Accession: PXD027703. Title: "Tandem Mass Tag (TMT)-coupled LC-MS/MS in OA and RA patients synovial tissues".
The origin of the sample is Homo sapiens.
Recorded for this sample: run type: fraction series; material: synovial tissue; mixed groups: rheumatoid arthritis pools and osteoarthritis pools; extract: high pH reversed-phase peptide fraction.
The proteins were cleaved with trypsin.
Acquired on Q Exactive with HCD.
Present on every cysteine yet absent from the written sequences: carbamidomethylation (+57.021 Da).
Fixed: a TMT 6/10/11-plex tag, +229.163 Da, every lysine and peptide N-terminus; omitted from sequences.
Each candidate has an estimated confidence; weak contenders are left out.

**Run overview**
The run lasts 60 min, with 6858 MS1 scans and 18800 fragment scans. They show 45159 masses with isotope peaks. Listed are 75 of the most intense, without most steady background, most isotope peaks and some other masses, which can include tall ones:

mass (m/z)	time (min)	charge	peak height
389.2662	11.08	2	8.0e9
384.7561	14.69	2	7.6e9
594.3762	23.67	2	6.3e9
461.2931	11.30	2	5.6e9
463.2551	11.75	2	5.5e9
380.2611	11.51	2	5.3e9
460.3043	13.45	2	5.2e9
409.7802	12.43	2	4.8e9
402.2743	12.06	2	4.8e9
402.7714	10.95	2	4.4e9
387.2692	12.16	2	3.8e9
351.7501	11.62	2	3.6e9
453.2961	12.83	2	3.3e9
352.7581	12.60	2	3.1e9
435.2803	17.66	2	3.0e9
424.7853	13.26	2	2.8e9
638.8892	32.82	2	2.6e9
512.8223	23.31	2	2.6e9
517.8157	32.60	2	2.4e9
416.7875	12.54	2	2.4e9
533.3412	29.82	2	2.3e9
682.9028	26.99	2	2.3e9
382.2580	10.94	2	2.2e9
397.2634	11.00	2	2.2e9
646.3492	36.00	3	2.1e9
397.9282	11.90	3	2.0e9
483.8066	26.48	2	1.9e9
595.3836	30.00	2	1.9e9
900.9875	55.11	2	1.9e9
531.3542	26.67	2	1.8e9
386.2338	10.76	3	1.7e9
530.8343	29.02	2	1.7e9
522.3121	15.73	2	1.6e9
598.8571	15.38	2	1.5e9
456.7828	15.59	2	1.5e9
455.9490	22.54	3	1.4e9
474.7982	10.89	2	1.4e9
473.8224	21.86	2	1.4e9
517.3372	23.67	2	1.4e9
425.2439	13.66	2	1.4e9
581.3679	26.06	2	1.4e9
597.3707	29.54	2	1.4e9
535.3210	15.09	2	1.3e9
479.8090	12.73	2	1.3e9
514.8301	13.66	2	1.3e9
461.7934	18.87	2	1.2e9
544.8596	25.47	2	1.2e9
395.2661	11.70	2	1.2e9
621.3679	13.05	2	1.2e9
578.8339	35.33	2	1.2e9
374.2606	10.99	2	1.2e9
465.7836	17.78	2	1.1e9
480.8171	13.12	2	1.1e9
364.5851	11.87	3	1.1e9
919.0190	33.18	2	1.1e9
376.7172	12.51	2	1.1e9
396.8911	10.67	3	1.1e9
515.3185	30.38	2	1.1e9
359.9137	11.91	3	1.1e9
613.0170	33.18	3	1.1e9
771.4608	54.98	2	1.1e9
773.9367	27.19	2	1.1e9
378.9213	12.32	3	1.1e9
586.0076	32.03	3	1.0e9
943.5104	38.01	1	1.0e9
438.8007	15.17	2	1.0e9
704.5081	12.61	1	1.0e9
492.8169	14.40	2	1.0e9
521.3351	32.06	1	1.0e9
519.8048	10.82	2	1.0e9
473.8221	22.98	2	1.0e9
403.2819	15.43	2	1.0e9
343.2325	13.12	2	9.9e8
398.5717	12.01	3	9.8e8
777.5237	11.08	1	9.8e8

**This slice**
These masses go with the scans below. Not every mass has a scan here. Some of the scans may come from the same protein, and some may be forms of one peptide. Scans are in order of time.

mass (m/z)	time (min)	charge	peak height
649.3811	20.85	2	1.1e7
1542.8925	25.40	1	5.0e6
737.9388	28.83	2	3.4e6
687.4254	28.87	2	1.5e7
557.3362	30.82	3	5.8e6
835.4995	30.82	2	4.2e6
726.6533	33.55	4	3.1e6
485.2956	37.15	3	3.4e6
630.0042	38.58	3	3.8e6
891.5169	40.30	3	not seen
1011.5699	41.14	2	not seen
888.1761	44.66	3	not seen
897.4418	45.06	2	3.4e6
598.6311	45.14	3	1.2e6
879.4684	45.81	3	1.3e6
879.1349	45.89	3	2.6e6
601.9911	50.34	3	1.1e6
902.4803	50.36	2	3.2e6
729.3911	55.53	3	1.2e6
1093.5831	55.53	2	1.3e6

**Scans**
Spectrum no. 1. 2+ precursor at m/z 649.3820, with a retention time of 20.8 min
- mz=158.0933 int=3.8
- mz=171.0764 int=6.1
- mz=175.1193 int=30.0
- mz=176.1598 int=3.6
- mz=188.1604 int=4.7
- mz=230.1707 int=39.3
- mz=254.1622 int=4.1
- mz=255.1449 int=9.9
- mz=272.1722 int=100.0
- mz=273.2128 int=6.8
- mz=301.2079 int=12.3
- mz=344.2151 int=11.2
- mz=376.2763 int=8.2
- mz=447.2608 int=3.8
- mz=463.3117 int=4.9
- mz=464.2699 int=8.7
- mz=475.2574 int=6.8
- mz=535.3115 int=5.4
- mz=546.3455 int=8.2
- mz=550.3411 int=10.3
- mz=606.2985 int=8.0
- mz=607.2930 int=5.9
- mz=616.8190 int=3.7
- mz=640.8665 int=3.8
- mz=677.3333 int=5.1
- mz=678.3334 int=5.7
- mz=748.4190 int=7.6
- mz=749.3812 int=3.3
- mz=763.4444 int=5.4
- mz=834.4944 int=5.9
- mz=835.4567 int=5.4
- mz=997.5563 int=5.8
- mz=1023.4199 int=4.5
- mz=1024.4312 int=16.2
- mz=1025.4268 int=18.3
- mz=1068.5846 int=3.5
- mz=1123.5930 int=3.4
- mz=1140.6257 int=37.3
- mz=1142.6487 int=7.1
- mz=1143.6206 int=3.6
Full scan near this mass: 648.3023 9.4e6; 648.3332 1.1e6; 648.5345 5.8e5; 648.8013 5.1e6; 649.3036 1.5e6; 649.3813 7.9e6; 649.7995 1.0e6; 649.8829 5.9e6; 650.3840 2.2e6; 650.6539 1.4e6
Candidates:
* AYANVSSK 99%
From: Titin (TTN, Q8WZ42)
Explained peaks:
ion	m/z
whole tag	230.1707
b1	301.2079
y3	550.3411
b2	464.2699
y1	376.2763
b5	748.4190
a1	273.2128
y6	834.4944
y7	997.5563
y5	763.4444
b6	835.4567
b3	535.3115
y2	463.3117
precursor-NH3++	640.8665

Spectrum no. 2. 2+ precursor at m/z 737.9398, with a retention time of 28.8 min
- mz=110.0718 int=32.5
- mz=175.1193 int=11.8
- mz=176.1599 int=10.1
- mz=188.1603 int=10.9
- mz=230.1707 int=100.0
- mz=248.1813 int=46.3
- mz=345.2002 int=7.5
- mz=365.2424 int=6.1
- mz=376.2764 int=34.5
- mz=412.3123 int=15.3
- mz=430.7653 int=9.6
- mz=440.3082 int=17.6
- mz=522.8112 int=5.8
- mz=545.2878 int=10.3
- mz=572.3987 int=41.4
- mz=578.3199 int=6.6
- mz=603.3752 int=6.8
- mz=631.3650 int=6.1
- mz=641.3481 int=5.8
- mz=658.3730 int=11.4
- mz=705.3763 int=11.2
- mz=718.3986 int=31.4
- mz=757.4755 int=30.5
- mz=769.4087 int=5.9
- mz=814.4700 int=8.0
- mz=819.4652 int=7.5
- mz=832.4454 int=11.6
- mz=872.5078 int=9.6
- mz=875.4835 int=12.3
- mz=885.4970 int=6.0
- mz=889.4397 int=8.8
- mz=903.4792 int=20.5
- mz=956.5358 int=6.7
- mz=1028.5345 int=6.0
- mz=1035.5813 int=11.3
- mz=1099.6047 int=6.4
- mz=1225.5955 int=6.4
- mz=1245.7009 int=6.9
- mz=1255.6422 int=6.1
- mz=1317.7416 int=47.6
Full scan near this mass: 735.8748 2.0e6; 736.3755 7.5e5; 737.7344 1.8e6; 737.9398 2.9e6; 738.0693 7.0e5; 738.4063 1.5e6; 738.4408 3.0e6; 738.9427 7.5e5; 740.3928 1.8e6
Candidates:
* PIYDGGAPVK 99%
From: Titin (TTN, Q8WZ42)
Explained peaks:
ion	m/z
whole tag	230.1707
y3	572.3987
y1	376.2764
b4	718.3986
y6	757.4755
b7	903.4792
b2	440.3082
a2	412.3123
a7	875.4835
b6	832.4454
y7	872.5078
b3	603.3752
b9	1099.6047

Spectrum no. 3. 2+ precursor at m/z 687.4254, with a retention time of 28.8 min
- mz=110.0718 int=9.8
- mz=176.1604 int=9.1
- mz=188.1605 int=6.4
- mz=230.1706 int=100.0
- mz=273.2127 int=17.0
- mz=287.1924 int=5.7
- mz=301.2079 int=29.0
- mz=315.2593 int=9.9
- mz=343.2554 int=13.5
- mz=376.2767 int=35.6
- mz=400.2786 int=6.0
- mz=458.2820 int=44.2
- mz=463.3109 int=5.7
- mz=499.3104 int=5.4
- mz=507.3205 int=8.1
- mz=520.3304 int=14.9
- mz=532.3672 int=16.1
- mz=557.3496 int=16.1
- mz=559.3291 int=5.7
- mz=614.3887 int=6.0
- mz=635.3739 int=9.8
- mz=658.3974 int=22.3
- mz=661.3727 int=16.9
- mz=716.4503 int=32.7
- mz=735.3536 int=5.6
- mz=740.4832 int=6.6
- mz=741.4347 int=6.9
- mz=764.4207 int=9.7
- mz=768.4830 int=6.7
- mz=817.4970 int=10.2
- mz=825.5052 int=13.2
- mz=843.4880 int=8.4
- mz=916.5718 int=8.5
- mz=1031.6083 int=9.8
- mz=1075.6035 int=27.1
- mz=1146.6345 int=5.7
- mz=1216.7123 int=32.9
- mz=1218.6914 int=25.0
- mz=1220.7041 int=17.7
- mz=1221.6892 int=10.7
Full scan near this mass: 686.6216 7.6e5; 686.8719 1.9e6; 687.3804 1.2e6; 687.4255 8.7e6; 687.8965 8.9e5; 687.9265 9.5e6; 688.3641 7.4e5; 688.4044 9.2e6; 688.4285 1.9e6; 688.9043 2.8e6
Candidates:
* IDVTPVGSK 99%
From: Titin (TTN, Q8WZ42)
Explained peaks:
ion	m/z
whole tag	230.1706
b2	458.2820
y1	376.2767
y5	716.4503
b4	658.3974
b3	557.3496
y3	520.3304
b1	343.2554
y6	817.4970
a1	315.2593
y8	1031.6083
y7	916.5718
y2	463.3109

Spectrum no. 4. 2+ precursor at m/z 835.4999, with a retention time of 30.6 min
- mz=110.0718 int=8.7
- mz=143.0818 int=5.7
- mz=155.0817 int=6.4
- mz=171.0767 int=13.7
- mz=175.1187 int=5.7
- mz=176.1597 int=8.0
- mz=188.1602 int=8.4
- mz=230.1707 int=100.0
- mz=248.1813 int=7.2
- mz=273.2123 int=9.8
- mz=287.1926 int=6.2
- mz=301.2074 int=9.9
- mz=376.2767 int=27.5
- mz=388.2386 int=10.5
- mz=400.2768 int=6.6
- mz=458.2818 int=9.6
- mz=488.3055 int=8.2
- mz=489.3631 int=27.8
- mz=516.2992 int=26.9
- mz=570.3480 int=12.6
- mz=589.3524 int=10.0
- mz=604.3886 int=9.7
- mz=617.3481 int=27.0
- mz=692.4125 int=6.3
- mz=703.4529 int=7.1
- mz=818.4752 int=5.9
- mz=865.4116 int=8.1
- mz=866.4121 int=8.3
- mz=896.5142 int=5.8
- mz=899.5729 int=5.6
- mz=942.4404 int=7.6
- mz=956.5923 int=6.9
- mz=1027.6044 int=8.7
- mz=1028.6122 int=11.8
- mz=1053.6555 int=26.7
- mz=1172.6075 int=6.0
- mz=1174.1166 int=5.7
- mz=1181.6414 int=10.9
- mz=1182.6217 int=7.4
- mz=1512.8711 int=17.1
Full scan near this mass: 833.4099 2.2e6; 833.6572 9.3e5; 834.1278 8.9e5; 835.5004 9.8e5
Candidates:
* ASQTPGPVVDLK 99%
From: Titin (TTN, Q8WZ42)
Explained peaks:
ion	m/z
whole tag	230.1707
y2	489.3631
y1	376.2767
b4	617.3481
b3	516.2992
y8	1053.6555
b10	1181.6414
b2	388.2386
a4	589.3524
b1	301.2074
a1	273.2123
y3	604.3886
a3	488.3055
y4	703.4529
y7	956.5923
internal-PG	155.0817
y6	899.5729

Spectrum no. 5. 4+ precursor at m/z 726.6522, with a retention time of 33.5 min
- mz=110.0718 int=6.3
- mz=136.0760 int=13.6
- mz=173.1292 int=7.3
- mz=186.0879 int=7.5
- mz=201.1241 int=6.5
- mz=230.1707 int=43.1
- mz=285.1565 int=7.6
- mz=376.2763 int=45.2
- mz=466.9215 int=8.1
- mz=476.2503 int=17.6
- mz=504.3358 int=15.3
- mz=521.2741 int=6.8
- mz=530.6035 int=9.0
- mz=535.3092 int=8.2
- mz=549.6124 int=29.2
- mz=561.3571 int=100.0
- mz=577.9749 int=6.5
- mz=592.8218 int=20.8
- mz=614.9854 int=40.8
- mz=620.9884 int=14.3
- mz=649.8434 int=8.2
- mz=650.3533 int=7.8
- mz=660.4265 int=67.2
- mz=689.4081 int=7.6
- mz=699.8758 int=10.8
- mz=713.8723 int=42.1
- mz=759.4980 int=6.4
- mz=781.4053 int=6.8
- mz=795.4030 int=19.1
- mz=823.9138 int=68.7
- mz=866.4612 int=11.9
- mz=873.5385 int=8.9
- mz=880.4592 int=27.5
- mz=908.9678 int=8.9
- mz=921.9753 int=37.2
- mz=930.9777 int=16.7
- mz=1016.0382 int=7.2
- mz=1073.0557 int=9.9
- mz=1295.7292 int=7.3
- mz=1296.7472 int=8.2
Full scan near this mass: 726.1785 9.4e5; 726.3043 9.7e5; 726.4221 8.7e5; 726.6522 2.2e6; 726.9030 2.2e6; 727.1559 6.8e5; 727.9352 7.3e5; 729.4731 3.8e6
Candidates:
* ETHKDDGGQYGITVANVVGQK 99%
From: Titin (TTN, Q8WZ42)
Explained peaks:
ion	m/z
y3	561.3571
b11++	823.9138
y4	660.4265
y1	376.2763
whole tag	230.1707
b9++	713.8723
b13-H2O++	921.9753
b11+++	549.6124
b12++	880.4592
b6++	592.8218
b10++	795.4030
b9+++	476.2503
b13++	930.9777
y2	504.3358
b13+++	620.9884
imm. Y	136.0760
b16++	1073.0557
b10+++	530.6035
y6	873.5385
b5++	535.3092
b8++	649.8434
internal-VAN	285.1565
internal-GQ	186.0879
internal-TV-CO	173.1292
b15++	1016.0382
internal-TV	201.1241
y5	759.4980
imm. H	110.0718

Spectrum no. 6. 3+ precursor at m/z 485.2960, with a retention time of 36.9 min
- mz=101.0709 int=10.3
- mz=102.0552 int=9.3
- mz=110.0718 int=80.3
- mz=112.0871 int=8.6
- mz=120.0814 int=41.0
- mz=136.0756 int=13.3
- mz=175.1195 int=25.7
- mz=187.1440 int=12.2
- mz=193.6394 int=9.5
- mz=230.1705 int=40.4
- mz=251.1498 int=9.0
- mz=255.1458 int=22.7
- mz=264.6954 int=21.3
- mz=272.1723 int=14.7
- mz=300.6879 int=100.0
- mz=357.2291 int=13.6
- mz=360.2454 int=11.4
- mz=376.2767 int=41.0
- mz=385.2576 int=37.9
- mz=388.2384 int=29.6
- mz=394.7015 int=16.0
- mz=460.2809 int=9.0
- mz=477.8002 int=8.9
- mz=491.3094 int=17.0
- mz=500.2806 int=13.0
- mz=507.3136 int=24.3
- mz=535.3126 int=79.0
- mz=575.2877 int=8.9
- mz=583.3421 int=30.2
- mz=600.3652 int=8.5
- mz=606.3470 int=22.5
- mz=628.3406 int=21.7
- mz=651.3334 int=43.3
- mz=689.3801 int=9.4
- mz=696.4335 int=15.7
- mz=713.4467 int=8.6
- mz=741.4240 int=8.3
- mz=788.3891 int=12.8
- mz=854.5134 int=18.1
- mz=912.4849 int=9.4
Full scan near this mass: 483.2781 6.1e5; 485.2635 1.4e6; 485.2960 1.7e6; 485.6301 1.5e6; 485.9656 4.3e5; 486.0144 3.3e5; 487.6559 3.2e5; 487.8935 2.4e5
Candidates:
* RVDLIQDLPR 99%
From: Titin (TTN, Q8WZ42)
Explained peaks:
ion	m/z
b3++	300.6879
b7++	535.3126
whole tag	230.1705
y3	385.2576
b3-NH3	583.3421
y1	175.1195
y2-NH3	255.1458
y5	628.3406
y7	854.5134
b4-NH3	696.4335
y2	272.1723
b4++	357.2291
y4	500.2806
imm. Q	101.0709
b1++	193.6394
b6++	477.8002
imm. R-NH3	112.0871
b4	713.4467
b3	600.3652
y6	741.4240

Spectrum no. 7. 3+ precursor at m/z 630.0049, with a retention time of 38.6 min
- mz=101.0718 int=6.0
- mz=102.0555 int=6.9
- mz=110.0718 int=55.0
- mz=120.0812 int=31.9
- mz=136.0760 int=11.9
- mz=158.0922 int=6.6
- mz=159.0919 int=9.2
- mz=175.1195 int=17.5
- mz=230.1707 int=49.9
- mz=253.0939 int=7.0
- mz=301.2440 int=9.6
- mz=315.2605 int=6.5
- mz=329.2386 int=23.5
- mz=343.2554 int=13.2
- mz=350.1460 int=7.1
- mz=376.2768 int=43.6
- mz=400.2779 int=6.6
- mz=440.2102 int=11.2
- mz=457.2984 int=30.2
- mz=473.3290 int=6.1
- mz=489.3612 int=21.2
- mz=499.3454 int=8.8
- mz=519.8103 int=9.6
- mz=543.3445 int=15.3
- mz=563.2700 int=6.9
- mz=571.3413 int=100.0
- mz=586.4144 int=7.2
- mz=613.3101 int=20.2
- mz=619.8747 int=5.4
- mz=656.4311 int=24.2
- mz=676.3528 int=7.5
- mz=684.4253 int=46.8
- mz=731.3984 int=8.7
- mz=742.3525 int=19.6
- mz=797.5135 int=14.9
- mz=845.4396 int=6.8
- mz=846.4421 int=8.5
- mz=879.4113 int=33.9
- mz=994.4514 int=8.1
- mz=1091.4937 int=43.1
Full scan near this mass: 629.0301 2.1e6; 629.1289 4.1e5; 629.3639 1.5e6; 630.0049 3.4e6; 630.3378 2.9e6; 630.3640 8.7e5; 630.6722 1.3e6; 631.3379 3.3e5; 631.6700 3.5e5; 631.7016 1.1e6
Candidates:
* VQNLLPDHEYQFR 99%
From: Titin (TTN, Q8WZ42)
Explained peaks:
ion	m/z
b3	571.3413
imm. H	110.0718
whole tag	230.1707
b4	684.4253
y8	1091.4937
y6	879.4113
imm. F	120.0812
b2	457.2984
a4	656.4311
b1	329.2386
y4	613.3101
y5	742.3525
y1	175.1195
a3	543.3445
b5	797.5135
imm. Y	136.0760
y6++	440.2102
a1	301.2440
internal-PDH	350.1460
internal-DH	253.0939
imm. E	102.0555
y1-NH3	158.0922
imm. Q	101.0718

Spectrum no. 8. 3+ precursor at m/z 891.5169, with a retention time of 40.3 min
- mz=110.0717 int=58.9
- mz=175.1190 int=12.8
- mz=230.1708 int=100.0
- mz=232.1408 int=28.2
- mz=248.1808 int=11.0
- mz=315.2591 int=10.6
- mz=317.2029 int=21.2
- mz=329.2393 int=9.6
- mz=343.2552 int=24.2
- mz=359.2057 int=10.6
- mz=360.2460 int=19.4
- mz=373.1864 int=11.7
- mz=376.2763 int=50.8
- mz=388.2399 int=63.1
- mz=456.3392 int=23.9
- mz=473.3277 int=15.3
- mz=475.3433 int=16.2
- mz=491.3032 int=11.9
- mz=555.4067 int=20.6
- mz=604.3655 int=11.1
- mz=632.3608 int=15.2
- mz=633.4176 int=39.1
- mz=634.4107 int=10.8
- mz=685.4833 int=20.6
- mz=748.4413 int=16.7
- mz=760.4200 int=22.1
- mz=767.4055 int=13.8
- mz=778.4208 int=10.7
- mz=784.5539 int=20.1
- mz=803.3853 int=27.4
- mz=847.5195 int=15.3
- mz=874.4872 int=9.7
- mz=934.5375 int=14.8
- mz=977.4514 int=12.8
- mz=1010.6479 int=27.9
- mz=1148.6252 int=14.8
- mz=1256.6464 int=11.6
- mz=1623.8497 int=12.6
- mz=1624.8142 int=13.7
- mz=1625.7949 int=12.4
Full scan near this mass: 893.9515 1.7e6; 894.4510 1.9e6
Candidates:
* VLAVNAAGESDPAHVPEPVLVK as its M+2 isotope 70%
* LLFSM[Oxidation]LRGESGIWPRHAVK as its M+1 isotope 5%
Another sequence also explains some of the peaks.
From: Titin (TTN, Q8WZ42), if the peptide is right
Explained peaks (best match):
ion	m/z
whole tag	230.1708
imm. H	110.0717
y1	376.2763
y7	1010.6479
y5	784.5539
y2	475.3433
b1	329.2393

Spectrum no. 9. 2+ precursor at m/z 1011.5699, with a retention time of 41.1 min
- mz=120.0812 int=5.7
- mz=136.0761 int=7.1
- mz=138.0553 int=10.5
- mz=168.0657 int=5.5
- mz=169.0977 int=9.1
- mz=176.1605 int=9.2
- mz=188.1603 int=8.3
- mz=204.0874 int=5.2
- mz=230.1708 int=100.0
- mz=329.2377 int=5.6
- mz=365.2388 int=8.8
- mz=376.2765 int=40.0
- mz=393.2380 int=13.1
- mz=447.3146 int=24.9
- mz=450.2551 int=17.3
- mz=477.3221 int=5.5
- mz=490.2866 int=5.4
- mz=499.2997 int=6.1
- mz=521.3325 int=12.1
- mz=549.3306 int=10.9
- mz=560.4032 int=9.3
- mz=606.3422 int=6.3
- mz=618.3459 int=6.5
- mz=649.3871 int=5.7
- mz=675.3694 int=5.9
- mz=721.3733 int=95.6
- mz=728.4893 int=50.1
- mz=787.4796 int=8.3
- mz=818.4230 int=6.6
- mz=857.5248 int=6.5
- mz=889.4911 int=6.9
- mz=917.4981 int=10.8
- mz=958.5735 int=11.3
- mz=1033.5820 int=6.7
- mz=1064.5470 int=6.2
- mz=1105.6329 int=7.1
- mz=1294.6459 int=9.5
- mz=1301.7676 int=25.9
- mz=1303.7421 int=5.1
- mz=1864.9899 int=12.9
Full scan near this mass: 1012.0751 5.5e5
Candidates:
* YGVGDPVFTEPAIAK 99%
From: Titin (TTN, Q8WZ42)
Explained peaks:
ion	m/z
whole tag	230.1708
b5	721.3733
y5	728.4893
y1	376.2765
y10	1301.7676
y2	447.3146
b2	450.2551
b1	393.2380
a3	521.3325
y7	958.5735
b3	549.3306
b7	917.4981
b10	1294.6459
y3	560.4032
internal-PA	169.0977
a1	365.2388
imm. Y	136.0761
y8	1105.6329
b6	818.4230
y6	857.5248
b4	606.3422
b8	1064.5470
imm. F	120.0812

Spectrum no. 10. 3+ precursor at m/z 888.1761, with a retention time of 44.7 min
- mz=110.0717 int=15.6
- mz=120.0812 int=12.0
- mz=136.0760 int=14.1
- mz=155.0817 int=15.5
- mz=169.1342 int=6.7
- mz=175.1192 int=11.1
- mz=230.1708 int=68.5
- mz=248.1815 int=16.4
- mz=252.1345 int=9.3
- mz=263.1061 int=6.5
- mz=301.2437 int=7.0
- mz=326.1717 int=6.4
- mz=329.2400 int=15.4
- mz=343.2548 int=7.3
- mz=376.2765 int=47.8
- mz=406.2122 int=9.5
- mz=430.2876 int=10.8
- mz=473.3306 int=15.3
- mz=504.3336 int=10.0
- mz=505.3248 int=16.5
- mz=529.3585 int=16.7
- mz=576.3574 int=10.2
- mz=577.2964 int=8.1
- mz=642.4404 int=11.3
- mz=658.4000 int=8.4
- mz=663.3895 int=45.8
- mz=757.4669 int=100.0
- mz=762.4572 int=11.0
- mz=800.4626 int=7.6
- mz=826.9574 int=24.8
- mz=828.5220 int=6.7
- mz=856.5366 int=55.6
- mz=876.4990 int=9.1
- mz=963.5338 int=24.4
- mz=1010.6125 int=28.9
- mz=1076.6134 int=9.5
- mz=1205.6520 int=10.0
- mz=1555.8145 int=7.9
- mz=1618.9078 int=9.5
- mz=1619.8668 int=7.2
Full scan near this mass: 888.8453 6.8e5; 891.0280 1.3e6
Candidates:
* VTVLDVPGPPGPVEISNVSAEK 99%
From: Titin (TTN, Q8WZ42)
Explained peaks:
ion	m/z
b5	757.4669
whole tag	230.1708
b6	856.5366
y1	376.2765
y4	663.3895
b8	1010.6125
y14++	826.9574
y7	963.5338
b3	529.3585
y2	505.3248
internal-PG	155.0817
b1	329.2400
b4	642.4404
y5	762.4572
b2	430.2876
y3	576.3574
y9	1205.6520
y8	1076.6134
internal-PGPPG	406.2122
internal-PGP	252.1345
y6	876.4990
internal-PPGPVE	577.2964
a1	301.2437
internal-PVE	326.1717

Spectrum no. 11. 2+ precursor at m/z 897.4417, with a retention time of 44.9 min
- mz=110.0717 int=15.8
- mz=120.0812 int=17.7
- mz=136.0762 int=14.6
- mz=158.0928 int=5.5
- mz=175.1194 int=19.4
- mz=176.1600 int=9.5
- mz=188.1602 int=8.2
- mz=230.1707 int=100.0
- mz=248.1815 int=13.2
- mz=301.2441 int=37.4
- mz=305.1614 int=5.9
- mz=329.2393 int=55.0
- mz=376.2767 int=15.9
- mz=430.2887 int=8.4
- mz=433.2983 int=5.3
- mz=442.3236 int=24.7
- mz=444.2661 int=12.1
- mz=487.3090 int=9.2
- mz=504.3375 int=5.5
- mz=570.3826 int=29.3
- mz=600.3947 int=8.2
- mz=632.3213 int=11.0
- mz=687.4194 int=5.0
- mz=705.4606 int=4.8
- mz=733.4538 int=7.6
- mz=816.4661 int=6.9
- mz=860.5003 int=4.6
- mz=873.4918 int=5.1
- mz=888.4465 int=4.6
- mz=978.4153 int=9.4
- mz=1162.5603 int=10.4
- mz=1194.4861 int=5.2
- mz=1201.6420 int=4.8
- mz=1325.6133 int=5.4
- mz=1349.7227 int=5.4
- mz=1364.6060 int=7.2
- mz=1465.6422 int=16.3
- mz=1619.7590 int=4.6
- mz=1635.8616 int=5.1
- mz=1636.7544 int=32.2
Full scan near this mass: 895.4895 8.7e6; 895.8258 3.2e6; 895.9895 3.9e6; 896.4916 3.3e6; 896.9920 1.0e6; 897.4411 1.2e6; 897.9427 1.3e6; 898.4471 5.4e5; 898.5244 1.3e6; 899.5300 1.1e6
Candidates:
* VTGLSEGCEYFFR 99%
From: Titin (TTN, Q8WZ42)
Explained peaks:
ion	m/z
whole tag	230.1707
b1	329.2393
a1	301.2441
y1	175.1194
imm. F	120.0812
y12	1465.6422
imm. Y	136.0762
y4	632.3213
b9	1162.5603
y7	978.4153
b3	487.3090
b2	430.2887
b4	600.3947
y11	1364.6060
b6	816.4661
y2-NH3	305.1614
y1-NH3	158.0928
b10	1325.6133
y9	1194.4861
b7	873.4918
b5	687.4194
b12	1619.7590
precursor-H2O++	888.4465

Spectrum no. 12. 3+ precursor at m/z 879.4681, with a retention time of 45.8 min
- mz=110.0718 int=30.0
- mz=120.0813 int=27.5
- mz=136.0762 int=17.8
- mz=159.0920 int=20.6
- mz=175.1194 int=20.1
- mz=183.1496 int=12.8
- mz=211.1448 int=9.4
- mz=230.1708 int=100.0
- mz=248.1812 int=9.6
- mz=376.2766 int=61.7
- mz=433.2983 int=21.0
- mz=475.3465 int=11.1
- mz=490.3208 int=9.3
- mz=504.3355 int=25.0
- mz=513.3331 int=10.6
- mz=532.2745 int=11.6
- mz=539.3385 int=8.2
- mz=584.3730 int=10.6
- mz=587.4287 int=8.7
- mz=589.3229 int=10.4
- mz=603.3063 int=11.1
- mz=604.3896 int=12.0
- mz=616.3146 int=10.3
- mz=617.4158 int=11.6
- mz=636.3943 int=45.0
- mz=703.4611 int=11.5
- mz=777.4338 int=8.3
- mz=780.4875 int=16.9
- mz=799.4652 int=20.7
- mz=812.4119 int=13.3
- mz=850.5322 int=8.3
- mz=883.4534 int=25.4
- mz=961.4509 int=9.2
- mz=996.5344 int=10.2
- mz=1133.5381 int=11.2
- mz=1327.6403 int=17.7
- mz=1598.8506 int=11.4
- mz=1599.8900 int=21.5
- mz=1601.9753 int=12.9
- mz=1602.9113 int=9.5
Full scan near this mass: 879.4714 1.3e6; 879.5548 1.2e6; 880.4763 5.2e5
Candidates:
* YGQSFALESDPIVAQYPYK as its M+2 isotope 85%
* YGQSFALESDPIVAQ[Deamidated]YPYK as its M+1 isotope 5%
Either deamidation, or the instrument picked a heavier isotope.
From: Titin (TTN, Q8WZ42)
Explained peaks (best match):
ion	m/z
whole tag	230.1708
y1	376.2766
y3	636.3943
imm. F	120.0813
b6	883.4534
y4	799.4652
imm. Y	136.0762
b10	1327.6403
b5	812.4119
b7	996.5344
y2	539.3385

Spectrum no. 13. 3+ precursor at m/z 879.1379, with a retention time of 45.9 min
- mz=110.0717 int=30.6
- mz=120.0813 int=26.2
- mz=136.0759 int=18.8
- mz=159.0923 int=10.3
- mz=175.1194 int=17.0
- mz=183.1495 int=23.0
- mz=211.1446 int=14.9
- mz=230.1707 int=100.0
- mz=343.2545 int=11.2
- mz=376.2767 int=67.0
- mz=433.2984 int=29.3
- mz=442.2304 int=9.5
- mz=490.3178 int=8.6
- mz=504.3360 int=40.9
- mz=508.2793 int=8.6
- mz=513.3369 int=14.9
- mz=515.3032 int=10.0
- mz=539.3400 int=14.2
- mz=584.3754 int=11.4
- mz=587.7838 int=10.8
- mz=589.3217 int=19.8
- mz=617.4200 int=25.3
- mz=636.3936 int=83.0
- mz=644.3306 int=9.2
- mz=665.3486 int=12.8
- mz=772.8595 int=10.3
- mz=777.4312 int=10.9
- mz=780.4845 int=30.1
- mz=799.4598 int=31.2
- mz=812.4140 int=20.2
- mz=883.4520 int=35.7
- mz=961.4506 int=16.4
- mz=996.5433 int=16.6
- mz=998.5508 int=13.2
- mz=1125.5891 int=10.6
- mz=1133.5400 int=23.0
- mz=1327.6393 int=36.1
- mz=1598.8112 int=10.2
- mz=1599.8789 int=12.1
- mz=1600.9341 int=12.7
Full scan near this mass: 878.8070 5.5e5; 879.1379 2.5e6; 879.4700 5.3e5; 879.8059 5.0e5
Candidates:
* YGQSFALESDPIVAQYPYK as its M+1 isotope 99%
From: Titin (TTN, Q8WZ42)
Explained peaks:
ion	m/z
whole tag	230.1707
y3	636.3936
y1	376.2767
b10	1327.6393
b6	883.4520
y4	799.4598
imm. F	120.0813
internal-PI-CO	183.1495
b5	812.4140
imm. Y	136.0759
b7	996.5433
internal-PI	211.1446
y2	539.3400
y6	998.5508
b4	665.3486
b8	1125.5891

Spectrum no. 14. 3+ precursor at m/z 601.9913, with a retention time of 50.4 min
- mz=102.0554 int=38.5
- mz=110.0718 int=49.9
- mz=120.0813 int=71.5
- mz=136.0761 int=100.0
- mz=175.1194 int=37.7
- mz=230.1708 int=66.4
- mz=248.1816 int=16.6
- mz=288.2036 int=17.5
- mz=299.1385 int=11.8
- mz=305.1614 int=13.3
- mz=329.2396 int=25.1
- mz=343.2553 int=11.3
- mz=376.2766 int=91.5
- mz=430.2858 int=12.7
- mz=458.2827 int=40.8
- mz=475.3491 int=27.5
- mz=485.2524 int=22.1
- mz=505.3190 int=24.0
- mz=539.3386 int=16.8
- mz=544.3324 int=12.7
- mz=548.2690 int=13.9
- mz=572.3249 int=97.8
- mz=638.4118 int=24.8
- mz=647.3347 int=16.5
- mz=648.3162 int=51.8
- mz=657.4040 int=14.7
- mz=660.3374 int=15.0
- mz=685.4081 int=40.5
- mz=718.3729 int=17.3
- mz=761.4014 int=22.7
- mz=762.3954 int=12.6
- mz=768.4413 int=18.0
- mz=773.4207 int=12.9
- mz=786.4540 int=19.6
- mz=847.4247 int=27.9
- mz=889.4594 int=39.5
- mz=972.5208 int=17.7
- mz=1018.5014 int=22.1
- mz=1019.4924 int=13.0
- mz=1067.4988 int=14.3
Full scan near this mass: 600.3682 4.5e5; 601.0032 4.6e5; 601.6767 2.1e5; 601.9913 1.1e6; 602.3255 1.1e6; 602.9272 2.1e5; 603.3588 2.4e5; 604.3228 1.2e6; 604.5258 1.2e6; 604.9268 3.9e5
Candidates:
* VENLTEGAIYYFR 99%
From: Titin (TTN, Q8WZ42)
Explained peaks:
ion	m/z
imm. Y	136.0761
b3	572.3249
imm. F	120.0813
whole tag	230.1708
y4	648.3162
b2	458.2827
b4	685.4081
y7	889.4594
imm. E	102.0554
y1	175.1194
b1	329.2396
y5	761.4014
y3	485.2524
y8	1018.5014
b5	786.4540
b5-H2O	768.4413
b7	972.5208
y2-NH3	305.1614
a3	544.3324
a2	430.2858

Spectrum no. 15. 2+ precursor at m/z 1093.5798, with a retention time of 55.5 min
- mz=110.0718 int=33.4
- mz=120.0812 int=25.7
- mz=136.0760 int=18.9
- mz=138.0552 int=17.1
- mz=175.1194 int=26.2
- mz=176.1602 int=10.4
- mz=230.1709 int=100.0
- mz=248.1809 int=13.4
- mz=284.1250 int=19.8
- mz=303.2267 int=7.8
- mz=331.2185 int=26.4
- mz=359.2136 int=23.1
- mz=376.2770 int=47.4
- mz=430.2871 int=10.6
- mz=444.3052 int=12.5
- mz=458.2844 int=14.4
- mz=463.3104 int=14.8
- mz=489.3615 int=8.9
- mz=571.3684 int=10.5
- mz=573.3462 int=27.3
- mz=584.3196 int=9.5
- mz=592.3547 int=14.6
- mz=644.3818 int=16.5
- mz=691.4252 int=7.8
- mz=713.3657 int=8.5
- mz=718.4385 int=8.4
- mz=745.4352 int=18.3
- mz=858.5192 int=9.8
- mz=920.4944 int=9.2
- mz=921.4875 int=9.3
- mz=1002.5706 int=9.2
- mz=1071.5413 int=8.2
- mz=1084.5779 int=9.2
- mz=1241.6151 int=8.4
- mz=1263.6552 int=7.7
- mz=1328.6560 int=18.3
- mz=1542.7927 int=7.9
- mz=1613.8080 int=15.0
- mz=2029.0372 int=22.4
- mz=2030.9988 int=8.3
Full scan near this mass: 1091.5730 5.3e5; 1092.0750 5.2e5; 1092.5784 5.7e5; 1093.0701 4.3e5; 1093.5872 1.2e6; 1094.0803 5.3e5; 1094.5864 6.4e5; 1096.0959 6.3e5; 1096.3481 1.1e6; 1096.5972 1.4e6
Candidates:
* TLEATISGLTAGEEYVFR 99%
From: Titin (TTN, Q8WZ42)
Explained peaks:
ion	m/z
whole tag	230.1709
b3	573.3462
b1	331.2185
y1	175.1194
imm. F	120.0812
imm. Y	136.0760
y12	1328.6560
b5	745.4352
b4	644.3818
y15	1613.8080
b2	444.3052
b6	858.5192
y4	584.3196
b8	1002.5706
precursor-H2O++	1084.5779
y5	713.3657
y11	1241.6151
y14	1542.7927
a1	303.2267

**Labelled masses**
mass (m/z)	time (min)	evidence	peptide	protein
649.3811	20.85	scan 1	AYANVSSK	TTN
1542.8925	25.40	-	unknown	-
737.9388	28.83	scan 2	PIYDGGAPVK	TTN
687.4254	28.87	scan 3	IDVTPVGSK	TTN
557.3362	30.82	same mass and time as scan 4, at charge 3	ASQTPGPVVDLK	TTN
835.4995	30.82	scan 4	ASQTPGPVVDLK	TTN
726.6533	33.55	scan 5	ETHKDDGGQYGITVANVVGQK	TTN
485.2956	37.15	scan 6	RVDLIQDLPR	TTN
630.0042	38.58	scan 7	VQNLLPDHEYQFR	TTN
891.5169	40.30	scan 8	VLAVNAAGESDPAHVPEPVLVK as its M+2 isotope (uncertain)	TTN, if the peptide is right
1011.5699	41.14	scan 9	YGVGDPVFTEPAIAK	TTN
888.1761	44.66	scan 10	VTVLDVPGPPGPVEISNVSAEK	TTN
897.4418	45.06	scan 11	VTGLSEGCEYFFR	TTN
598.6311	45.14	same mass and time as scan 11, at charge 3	VTGLSEGCEYFFR	TTN
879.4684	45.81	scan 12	YGQSFALESDPIVAQYPYK as its M+2 isotope	TTN
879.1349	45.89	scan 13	YGQSFALESDPIVAQYPYK as its M+1 isotope	TTN
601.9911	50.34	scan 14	VENLTEGAIYYFR	TTN
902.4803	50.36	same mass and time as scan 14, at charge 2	VENLTEGAIYYFR	TTN
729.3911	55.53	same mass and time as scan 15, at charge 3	TLEATISGLTAGEEYVFR	TTN
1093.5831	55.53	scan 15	TLEATISGLTAGEEYVFR	TTN

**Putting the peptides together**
- Scans 1, 2, 3, 4, 5, 6, 7, 9, 10, 11, 12, 13, 14 and 15: 13 peptides of Titin (TTN, Q8WZ42). These scans cover residues 18192-18200, 18881-18890, 19384-19396, 20395-20409, 20807-20818, 21394-21415, 21855-21867, 24218-24238, 24330-24348, 25088-25095, 25103-25115, 25953-25962 and 26277-26294 of its 34350 residues. Scan 8 may belong here too.